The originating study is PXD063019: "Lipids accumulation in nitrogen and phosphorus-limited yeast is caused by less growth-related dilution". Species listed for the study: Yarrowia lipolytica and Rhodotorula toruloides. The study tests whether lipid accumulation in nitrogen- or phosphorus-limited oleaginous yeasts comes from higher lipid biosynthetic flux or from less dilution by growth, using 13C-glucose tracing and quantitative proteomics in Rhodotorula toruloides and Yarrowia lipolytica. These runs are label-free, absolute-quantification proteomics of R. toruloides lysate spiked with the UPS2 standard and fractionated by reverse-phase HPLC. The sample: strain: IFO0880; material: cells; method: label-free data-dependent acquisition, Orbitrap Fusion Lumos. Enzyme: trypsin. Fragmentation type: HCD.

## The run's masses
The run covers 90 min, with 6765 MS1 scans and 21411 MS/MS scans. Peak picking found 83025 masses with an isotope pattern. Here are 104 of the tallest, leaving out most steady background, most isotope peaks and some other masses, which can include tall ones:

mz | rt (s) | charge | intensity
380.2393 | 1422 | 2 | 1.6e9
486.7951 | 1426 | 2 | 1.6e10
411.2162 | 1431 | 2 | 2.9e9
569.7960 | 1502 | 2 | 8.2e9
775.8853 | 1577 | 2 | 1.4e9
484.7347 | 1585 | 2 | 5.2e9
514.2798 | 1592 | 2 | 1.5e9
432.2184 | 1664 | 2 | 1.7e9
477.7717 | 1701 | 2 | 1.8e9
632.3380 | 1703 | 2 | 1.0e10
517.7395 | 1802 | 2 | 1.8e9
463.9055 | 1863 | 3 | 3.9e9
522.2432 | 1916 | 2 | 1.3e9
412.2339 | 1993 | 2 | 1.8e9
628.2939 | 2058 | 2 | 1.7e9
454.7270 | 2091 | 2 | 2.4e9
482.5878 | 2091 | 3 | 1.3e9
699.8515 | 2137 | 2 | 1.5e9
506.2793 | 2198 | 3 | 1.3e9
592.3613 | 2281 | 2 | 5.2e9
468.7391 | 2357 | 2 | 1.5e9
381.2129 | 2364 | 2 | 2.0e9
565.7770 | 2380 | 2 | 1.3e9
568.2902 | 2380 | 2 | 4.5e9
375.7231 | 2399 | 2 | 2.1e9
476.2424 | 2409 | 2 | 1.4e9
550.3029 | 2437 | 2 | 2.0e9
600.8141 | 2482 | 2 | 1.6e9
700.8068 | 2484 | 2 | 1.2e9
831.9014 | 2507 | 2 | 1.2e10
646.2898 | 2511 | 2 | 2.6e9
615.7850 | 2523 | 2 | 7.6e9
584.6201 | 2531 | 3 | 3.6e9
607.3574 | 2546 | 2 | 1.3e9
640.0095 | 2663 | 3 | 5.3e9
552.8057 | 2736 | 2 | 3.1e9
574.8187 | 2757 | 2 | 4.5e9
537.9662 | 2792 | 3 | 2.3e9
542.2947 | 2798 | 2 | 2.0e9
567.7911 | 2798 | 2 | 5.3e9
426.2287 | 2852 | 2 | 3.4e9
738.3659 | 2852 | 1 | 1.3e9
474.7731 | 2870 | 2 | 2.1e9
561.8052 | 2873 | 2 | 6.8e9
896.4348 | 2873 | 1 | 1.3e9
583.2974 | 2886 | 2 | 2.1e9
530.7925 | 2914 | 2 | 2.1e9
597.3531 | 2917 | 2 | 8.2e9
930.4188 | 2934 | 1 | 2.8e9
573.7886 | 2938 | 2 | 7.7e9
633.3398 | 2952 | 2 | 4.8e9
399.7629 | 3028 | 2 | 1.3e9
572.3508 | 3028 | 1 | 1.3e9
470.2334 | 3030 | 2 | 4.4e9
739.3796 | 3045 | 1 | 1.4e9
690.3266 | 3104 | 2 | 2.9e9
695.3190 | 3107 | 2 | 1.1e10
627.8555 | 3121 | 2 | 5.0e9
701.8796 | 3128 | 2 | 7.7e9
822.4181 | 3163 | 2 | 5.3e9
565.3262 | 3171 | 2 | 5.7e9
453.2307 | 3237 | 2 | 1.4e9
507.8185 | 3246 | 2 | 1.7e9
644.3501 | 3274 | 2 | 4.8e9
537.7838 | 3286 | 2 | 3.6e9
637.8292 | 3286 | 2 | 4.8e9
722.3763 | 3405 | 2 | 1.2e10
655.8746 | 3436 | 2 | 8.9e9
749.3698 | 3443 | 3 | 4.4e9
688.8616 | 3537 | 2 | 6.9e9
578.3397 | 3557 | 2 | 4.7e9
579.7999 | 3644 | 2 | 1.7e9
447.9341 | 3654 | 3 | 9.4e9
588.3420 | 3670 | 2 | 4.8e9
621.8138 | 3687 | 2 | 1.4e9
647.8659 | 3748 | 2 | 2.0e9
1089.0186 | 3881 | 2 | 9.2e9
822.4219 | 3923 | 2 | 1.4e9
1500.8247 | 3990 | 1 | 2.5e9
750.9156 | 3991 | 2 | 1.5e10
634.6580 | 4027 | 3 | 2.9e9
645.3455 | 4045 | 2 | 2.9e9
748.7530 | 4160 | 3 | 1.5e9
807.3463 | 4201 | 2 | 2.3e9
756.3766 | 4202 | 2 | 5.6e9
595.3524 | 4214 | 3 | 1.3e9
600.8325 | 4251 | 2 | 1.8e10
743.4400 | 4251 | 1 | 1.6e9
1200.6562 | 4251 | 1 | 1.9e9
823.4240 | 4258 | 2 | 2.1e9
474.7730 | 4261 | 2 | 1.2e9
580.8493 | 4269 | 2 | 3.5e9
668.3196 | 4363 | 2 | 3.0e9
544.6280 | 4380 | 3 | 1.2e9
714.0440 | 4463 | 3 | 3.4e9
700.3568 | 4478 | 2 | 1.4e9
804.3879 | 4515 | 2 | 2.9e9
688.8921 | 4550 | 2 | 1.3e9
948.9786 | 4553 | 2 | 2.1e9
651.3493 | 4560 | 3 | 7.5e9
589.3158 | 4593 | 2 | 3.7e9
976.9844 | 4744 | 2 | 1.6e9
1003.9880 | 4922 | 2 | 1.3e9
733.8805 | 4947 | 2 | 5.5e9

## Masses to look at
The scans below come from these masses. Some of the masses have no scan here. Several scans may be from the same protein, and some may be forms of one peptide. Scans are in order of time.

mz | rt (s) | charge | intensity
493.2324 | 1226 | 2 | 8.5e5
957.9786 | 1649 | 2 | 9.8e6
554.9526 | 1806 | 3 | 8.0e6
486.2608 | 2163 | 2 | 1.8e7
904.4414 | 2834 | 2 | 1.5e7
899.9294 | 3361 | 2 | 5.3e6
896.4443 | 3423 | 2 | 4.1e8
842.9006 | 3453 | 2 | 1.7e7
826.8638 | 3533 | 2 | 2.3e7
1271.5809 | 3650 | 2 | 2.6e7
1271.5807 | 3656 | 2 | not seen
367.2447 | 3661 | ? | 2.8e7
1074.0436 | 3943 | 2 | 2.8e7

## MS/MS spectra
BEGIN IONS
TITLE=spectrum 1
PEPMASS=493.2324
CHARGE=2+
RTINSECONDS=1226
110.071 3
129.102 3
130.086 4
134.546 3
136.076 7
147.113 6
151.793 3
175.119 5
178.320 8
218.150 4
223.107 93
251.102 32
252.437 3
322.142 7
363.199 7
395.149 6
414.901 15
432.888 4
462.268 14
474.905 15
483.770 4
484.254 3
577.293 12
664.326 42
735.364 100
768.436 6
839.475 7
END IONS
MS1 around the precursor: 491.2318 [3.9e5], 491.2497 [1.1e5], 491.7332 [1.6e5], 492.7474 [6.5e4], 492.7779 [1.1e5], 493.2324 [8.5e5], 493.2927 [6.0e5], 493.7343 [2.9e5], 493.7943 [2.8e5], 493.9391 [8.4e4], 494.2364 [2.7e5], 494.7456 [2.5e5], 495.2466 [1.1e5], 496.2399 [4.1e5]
Assignments:
m/z 175.119: y1
m/z 363.199: y3
m/z 462.268: y4
m/z 577.293: y5
m/z 664.326: y6
m/z 735.364: y7
m/z 251.102: b2
m/z 322.142: b3
m/z 223.107: a2
m/z 136.076: Imm-Y
Putative IDs:
1. SYASDVSTR, probability 0.99
Protein: SMC hinge domain-containing protein (FGENESH: predicted gene_18.27, A0A0K3CSK1)

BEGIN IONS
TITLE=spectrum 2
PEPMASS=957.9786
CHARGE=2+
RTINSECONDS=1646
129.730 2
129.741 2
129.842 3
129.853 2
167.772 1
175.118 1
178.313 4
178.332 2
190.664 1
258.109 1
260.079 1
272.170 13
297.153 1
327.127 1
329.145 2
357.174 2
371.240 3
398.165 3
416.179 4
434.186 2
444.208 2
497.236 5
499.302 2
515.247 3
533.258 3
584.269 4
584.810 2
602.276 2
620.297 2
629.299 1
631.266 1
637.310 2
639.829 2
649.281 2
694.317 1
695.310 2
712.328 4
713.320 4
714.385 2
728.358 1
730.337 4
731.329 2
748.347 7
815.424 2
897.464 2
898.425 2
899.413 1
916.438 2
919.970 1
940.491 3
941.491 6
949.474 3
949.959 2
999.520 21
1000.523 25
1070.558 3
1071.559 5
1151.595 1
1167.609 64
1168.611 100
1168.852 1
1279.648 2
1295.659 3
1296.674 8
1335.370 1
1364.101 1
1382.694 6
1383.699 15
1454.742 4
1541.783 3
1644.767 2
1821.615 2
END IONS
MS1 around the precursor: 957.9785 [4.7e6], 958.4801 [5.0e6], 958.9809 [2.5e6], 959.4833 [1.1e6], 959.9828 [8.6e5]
Assignments:
m/z 175.118: y1
m/z 272.170: y2
m/z 371.240: y3
m/z 499.302: y4
m/z 714.385: y6
m/z 815.424: y7
m/z 999.520: y9
m/z 1070.558: y10
m/z 1167.609: y11
m/z 1295.659: y12
m/z 1382.694: y13
m/z 533.258: b6
m/z 620.297: b7
m/z 748.347: b8
m/z 916.438: b10
m/z 639.829: y12-NH3 2+
m/z 357.174: b4-H2O
m/z 444.208: b5-H2O
m/z 515.247: b6-H2O
m/z 602.276: b7-H2O
m/z 730.337: b8-H2O
m/z 731.329: b8-NH3
m/z 898.425: b10-H2O
m/z 899.413: b10-NH3
m/z 949.474: p-NH3 2+
m/z 297.153: internal QPA
m/z 1000.523: y9 isotope
Putative IDs:
1. VSSTSASQPAPSTSQQVPR, probability 0.99
Protein: Cell wall surface anchor family protein (AAT19DRAFT_12131, A0A2T0AFE8)

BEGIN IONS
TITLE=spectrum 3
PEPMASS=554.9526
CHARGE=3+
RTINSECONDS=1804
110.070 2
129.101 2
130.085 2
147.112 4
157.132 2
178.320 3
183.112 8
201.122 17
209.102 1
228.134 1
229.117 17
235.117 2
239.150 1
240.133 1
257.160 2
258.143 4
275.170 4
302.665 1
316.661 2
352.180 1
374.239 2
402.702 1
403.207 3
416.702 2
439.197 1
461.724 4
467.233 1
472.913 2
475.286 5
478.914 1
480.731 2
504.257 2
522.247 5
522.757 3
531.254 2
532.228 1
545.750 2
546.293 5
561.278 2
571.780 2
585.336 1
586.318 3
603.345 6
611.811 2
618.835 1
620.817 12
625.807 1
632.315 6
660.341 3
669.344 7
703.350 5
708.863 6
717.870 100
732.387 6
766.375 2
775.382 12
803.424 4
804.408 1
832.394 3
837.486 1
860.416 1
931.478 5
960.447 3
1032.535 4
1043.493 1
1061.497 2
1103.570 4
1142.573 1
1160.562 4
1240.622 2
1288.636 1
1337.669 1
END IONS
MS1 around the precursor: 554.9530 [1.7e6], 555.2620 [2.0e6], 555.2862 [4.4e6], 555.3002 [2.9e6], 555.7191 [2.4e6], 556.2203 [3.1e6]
Assignments:
m/z 147.112: y1
m/z 275.170: y2
m/z 374.239: y3
m/z 475.286: y4
m/z 603.345: y5
m/z 732.387: y6
m/z 803.424: y7
m/z 1032.535: y10
m/z 1103.570: y11
m/z 1240.622: y12
m/z 620.817: y12 2+
m/z 1337.669: y13
m/z 669.344: y13 2+
m/z 717.870: y14 2+
m/z 478.914: y14 3+
m/z 775.382: y15 2+
m/z 229.117: b2
m/z 860.416: b9
m/z 129.101: y1-H2O
m/z 130.085: y1-NH3
m/z 257.160: y2-H2O
m/z 258.143: y2-NH3
m/z 585.336: y5-H2O
m/z 586.318: y5-NH3
m/z 611.811: y12-H2O 2+
m/z 660.341: y13-H2O 2+
m/z 708.863: y14-H2O 2+
m/z 766.375: y15-H2O 2+
m/z 201.122: a2
m/z 209.102: internal HA
m/z 228.134: internal VQ
m/z 235.117: internal PH
m/z 403.207: internal PPHA
m/z 504.257: internal PPHAT
m/z 561.278: internal PPHATG
m/z 110.070: Imm-H
Putative IDs:
1. IDPPHATGAAEQTVQK, probability 0.99
Protein: Glutathione-S-transferase (AAT19DRAFT_16750, A0A2T0A4G8)

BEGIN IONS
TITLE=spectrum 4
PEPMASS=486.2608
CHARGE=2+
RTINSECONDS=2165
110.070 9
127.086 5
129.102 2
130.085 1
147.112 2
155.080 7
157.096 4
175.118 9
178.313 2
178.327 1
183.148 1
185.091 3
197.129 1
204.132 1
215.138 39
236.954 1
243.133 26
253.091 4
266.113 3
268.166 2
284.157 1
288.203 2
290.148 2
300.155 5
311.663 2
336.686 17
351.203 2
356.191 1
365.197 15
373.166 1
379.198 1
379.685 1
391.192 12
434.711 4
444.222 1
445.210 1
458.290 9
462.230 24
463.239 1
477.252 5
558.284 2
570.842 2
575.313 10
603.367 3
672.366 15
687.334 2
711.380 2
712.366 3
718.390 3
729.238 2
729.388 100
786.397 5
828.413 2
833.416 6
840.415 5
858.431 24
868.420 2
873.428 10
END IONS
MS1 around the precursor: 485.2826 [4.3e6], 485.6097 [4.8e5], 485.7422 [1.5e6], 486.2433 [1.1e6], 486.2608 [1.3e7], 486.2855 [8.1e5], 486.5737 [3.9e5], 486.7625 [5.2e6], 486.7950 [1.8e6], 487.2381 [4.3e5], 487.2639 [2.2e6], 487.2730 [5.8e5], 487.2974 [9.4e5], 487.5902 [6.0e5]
Assignments:
m/z 175.118: y1
m/z 290.148: y2
m/z 391.192: y3
m/z 462.230: y4
m/z 575.313: y5
m/z 672.366: y6
m/z 336.686: y6 2+
m/z 729.388: y7
m/z 365.197: y7 2+
m/z 858.431: y8
m/z 243.133: b2
m/z 300.155: b3
m/z 444.222: y4-H2O
m/z 558.284: y5-NH3
m/z 711.380: y7-H2O
m/z 712.366: y7-NH3
m/z 356.191: y7-H2O 2+
m/z 840.415: y8-H2O
m/z 379.198: b4-H2O
m/z 215.138: a2
m/z 477.252: p-H2O 2+
m/z 127.086: internal GP-CO
m/z 155.080: internal GP
m/z 268.166: internal GPL
Putative IDs:
1. LEGPLATDR, probability 0.99
Protein: Cell wall surface anchor family protein (AAT19DRAFT_12131, A0A2T0AFE8)

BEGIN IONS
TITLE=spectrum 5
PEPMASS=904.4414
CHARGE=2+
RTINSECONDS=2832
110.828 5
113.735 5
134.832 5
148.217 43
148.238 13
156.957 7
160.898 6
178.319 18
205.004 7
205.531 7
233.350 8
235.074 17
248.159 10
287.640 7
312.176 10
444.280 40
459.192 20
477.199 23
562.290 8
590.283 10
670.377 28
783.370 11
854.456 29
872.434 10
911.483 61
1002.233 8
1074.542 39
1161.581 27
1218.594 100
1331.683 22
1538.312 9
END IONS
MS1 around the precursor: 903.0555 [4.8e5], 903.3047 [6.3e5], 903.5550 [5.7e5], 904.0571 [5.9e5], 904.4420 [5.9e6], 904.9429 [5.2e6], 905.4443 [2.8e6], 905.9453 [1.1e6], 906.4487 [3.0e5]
Assignments:
m/z 248.159: y2
m/z 444.280: y4
m/z 670.377: y6
m/z 854.456: y8
m/z 911.483: y9
m/z 1074.542: y10
m/z 1161.581: y11
m/z 1218.594: y12
m/z 1331.683: y13
m/z 783.370: y15 2+
m/z 477.199: b4
m/z 590.283: b5
m/z 459.192: b4-H2O
m/z 562.290: a5
m/z 872.434: p-CH4SO 2+
m/z 235.074: internal SM(+15.99)
Putative IDs:
1. LESM(+15.99)IGSYGPSPEPVTK, probability 0.99
Protein: Rho GDP-dissociation inhibitor (AAT19DRAFT_15022, A0A061ARP6)

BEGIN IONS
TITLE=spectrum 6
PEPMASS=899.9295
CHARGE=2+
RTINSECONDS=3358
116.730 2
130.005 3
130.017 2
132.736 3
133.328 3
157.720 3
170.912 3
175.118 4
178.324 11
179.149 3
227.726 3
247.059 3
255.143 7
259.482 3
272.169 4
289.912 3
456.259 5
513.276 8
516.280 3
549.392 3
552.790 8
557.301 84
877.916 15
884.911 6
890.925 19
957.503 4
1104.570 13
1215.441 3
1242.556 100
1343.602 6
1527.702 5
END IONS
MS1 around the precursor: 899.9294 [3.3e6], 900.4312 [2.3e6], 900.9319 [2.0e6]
Assignments:
m/z 175.118: y1
m/z 272.169: y2
m/z 456.259: y4
m/z 557.301: y5
m/z 1242.556: b11
m/z 1343.602: b12
m/z 1527.702: b14
m/z 255.143: y2-NH3
m/z 1104.570: y10-NH3
m/z 552.790: y10-NH3 2+
m/z 890.925: p-H2O 2+
Putative IDs:
1. C(+125.05)ASFGSPPRVDTPSPR, probability 0.90
Protein: RNase III domain-containing protein (AAT19DRAFT_12885, A0A2T0ACZ2)

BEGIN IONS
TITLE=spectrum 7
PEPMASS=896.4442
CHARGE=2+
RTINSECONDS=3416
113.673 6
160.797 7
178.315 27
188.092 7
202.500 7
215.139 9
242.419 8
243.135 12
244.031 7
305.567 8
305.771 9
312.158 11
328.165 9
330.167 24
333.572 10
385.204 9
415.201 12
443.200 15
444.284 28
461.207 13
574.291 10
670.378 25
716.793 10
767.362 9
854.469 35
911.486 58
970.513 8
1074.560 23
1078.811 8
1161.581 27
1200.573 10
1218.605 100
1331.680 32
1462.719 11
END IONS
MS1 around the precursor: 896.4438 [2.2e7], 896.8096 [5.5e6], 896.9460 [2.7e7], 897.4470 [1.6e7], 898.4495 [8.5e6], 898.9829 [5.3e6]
Against scan 5, the neutral mass is about 15.99 Da lighter. The peaks in common include scan 5's y4, y6, y8, y9, y10, y11, y12 and y13. Moved by the same mass: scan 5's b4 to 461.207, b5 to 574.291.
Assignments:
m/z 444.284: y4
m/z 670.378: y6
m/z 854.469: y8
m/z 911.486: y9
m/z 1074.560: y10
m/z 1161.581: y11
m/z 1218.605: y12
m/z 1331.680: y13
m/z 1462.719: y14
m/z 243.135: b2
m/z 330.167: b3
m/z 461.207: b4
m/z 574.291: b5
m/z 312.158: b3-H2O
m/z 443.200: b4-H2O
m/z 215.139: a2
Putative IDs:
1. LESMIGSYGPSPEPVTK, probability 0.99
Protein: Rho GDP-dissociation inhibitor (AAT19DRAFT_15022, A0A061ARP6)

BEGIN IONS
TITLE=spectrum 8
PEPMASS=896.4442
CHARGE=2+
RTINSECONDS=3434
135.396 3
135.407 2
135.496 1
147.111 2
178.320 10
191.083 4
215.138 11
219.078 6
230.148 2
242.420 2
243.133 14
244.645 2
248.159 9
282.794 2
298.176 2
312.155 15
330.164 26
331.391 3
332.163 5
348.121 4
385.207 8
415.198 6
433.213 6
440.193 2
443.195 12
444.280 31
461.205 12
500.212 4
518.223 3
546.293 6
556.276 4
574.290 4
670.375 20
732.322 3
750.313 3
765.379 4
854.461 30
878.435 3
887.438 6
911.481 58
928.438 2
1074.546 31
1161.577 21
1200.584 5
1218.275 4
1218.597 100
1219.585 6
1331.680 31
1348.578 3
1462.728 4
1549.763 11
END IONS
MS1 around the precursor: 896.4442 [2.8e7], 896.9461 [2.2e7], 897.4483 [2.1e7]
Same precursor as scan 7 and at about the same time. Shared peaks include scan 7's y6, y8, y9, y10, y11, y12, y13 and y14.
Assignments:
m/z 147.111: y1
m/z 248.159: y2
m/z 444.280: y4
m/z 670.375: y6
m/z 854.461: y8
m/z 911.481: y9
m/z 1074.546: y10
m/z 1161.577: y11
m/z 1218.597: y12
m/z 1331.680: y13
m/z 1462.728: y14
m/z 1549.763: y15
m/z 243.133: b2
m/z 330.164: b3
m/z 461.205: b4
m/z 574.290: b5
m/z 230.148: y2-H2O
m/z 1200.584: y12-H2O
m/z 312.155: b3-H2O
m/z 443.195: b4-H2O
m/z 556.276: b5-H2O
m/z 215.138: a2
m/z 433.213: a4
m/z 546.293: a5
m/z 887.438: p-H2O 2+
m/z 191.083: internal SM-CO
m/z 219.078: internal SM
m/z 298.176: internal PVT
m/z 332.163: internal SMI
m/z 348.121: internal ESM
Putative IDs:
1. LESMIGSYGPSPEPVTK, probability 0.99
Protein: Rho GDP-dissociation inhibitor (AAT19DRAFT_15022, A0A061ARP6)

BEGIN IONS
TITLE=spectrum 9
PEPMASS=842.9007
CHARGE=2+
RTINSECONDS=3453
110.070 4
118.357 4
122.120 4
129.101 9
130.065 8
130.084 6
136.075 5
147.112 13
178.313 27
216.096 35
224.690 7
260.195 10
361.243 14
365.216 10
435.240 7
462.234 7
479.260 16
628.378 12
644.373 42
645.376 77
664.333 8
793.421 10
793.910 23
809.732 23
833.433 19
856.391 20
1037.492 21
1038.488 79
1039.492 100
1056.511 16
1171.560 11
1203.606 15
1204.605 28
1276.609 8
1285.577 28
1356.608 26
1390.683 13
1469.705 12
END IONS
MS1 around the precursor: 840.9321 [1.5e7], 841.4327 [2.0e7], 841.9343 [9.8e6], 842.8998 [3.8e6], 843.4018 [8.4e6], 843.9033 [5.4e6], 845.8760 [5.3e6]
Assignments:
m/z 856.391: y7
m/z 1056.511: y9
m/z 1285.577: y11
m/z 1356.608: y12
m/z 1469.705: y13
m/z 216.096: b2
m/z 1038.488: y9-H2O
m/z 1039.492: y9-NH3
m/z 462.234: internal SIFN
Putative IDs:
1. SQIANDSIFNTSTMR, probability 0.90
Protein: Checkpoint protein (AAT19DRAFT_9282, A0A2T0AJN9)

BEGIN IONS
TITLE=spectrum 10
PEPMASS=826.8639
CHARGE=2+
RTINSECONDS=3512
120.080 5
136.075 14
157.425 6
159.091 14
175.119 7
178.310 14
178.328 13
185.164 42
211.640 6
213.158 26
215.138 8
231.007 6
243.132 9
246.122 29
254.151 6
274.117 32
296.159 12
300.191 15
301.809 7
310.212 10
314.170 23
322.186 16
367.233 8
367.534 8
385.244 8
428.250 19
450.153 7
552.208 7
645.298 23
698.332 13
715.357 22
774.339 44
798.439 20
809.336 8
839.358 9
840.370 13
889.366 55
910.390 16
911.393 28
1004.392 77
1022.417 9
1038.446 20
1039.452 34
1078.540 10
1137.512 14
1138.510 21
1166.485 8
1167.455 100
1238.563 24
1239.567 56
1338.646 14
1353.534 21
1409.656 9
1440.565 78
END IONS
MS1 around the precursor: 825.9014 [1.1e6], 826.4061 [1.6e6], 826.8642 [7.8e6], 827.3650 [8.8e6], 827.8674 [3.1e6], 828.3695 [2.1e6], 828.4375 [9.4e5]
Assignments:
m/z 175.119: y1
m/z 645.298: y5
m/z 774.339: y6
m/z 889.366: y7
m/z 1004.392: y8
m/z 1167.455: y9
m/z 1353.534: y10
m/z 1440.565: y11
m/z 213.158: b2
m/z 300.191: b3
m/z 185.164: a2
m/z 246.122: internal SW-CO
m/z 274.117: internal SW
m/z 552.208: internal SWYD
m/z 136.075: Imm-Y
m/z 159.091: Imm-W
Putative IDs:
1. LVSWYDN(+0.98)EYGYSR, probability 0.99
Protein: Glyceraldehyde-3-phosphate dehydrogenase (FGENESH: predicted gene_13.158, A0A0K3CP51)

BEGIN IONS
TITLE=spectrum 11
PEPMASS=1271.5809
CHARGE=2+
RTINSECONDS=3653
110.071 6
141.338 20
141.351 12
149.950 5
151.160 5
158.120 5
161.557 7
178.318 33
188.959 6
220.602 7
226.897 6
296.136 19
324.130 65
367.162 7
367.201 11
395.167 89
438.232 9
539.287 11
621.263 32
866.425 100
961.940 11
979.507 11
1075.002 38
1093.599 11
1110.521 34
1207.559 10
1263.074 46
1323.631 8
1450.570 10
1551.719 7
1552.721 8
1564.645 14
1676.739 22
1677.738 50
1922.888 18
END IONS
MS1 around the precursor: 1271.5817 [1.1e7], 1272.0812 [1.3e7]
Assignments:
m/z 367.201: y3
m/z 438.232: y4
m/z 539.287: y5
m/z 866.425: y8
m/z 979.507: y9
m/z 1551.719: y14
m/z 324.130: b3
m/z 395.167: b4
m/z 621.263: b6
m/z 1450.570: b14
m/z 1676.739: b16
m/z 296.136: a3
m/z 1263.074: p-NH3 2+
m/z 110.071: Imm-H
m/z 1552.721: y14 isotope
Putative IDs:
1. (+42.01)-SGHAPEPSSVNDDDLLPTETAGYK, probability 0.90
Protein: Rho GDP-dissociation inhibitor (AAT19DRAFT_15022, A0A061ARP6)

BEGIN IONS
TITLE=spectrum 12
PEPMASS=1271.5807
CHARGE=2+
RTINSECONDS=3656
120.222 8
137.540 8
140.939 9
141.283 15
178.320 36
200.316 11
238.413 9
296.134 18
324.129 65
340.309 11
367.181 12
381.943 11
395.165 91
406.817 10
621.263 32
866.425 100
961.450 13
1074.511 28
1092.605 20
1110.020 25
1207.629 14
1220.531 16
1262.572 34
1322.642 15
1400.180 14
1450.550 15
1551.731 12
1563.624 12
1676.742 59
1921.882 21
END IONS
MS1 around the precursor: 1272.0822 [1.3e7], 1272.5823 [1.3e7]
Same precursor as scan 11 and at about the same time. The peaks in common include scan 11's b3, b4, b6, b14, b16, y8 and y14.
Assignments:
m/z 866.425: y8
m/z 1092.605: y10
m/z 1207.629: y11
m/z 1322.642: y12
m/z 1551.731: y14
m/z 1921.882: y18
m/z 961.450: y18 2+
m/z 1074.511: y20 2+
m/z 1110.020: y21 2+
m/z 324.129: b3
m/z 395.165: b4
m/z 621.263: b6
m/z 1220.531: b12
m/z 1450.550: b14
m/z 1676.742: b16
m/z 296.134: a3
m/z 1262.572: p-H2O 2+
Putative IDs:
1. (+42.01)-SGHAPEPSSVNDDDLLPTETAGYK, probability 0.90
Protein: Rho GDP-dissociation inhibitor (AAT19DRAFT_15022, A0A061ARP6)

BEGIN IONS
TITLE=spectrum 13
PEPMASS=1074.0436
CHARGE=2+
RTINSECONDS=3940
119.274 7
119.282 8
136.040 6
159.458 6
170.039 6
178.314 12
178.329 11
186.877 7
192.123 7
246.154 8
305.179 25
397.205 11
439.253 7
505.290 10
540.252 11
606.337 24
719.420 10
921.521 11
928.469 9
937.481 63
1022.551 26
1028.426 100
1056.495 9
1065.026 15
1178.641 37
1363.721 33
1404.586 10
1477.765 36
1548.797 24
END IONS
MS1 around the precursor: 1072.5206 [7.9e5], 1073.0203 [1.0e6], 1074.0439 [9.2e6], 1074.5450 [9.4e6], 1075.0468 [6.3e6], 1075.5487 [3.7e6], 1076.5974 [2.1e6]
Assignments:
m/z 305.179: y3
m/z 505.290: y5
m/z 606.337: y6
m/z 719.420: y7
m/z 1022.551: y10
m/z 1178.641: y12
m/z 1363.721: y14
m/z 1477.765: y15
m/z 1548.797: y16
m/z 937.481: y19 2+
m/z 928.469: y19-H2O 2+
m/z 1065.026: p-H2O 2+
m/z 397.205: internal PDLA
Putative IDs:
1. DGTPDLANGQGVTTTITTVTGK, probability 0.90
Protein: SMC hinge domain-containing protein (FGENESH: predicted gene_18.27, A0A0K3CSK1)

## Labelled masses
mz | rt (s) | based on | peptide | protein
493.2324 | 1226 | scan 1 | SYASDVSTR | SMC hinge domain-containing protein (A0A0K3CSK1)
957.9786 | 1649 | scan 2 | VSSTSASQPAPSTSQQVPR | Cell wall surface anchor family protein (A0A2T0AFE8)
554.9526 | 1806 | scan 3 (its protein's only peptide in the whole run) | IDPPHATGAAEQTVQK | Glutathione-S-transferase (A0A2T0A4G8) (rests on one peptide)
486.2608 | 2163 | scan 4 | LEGPLATDR | Cell wall surface anchor family protein (A0A2T0AFE8)
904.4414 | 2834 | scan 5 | LESM(+15.99)IGSYGPSPEPVTK | Rho GDP-dissociation inhibitor (A0A061ARP6)
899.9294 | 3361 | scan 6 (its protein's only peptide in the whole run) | C(+125.05)ASFGSPPRVDTPSPR | RNase III domain-containing protein (A0A2T0ACZ2) (rests on one peptide)
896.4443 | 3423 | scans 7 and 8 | LESMIGSYGPSPEPVTK | Rho GDP-dissociation inhibitor (A0A061ARP6)
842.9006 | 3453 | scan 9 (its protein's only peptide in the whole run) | SQIANDSIFNTSTMR | Checkpoint protein (A0A2T0AJN9) (rests on one peptide)
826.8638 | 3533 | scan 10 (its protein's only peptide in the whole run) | LVSWYDN(+0.98)EYGYSR | Glyceraldehyde-3-phosphate dehydrogenase (A0A0K3CP51) (rests on one peptide)
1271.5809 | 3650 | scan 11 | (+42.01)-SGHAPEPSSVNDDDLLPTETAGYK | Rho GDP-dissociation inhibitor (A0A061ARP6)
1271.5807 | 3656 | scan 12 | (+42.01)-SGHAPEPSSVNDDDLLPTETAGYK | Rho GDP-dissociation inhibitor (A0A061ARP6)
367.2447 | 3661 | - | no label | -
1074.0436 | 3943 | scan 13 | DGTPDLANGQGVTTTITTVTGK | SMC hinge domain-containing protein (A0A0K3CSK1)

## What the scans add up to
- Scans 1 and 13: 2 peptides of SMC hinge domain-containing protein (FGENESH: predicted gene_18.27, A0A0K3CSK1). These scans cover residues 57-87 of its 1171 residues.
- Scans 2 and 4: 2 peptides of Cell wall surface anchor family protein (AAT19DRAFT_12131, A0A2T0AFE8). These scans cover residues 66-74 and 1288-1306 of its 1634 residues.
- Scans 5, 7, 8, 11 and 12: 2 peptides of Rho GDP-dissociation inhibitor (AAT19DRAFT_15022, A0A061ARP6). These scans cover residues 2-25 and 142-158 of its 203 residues.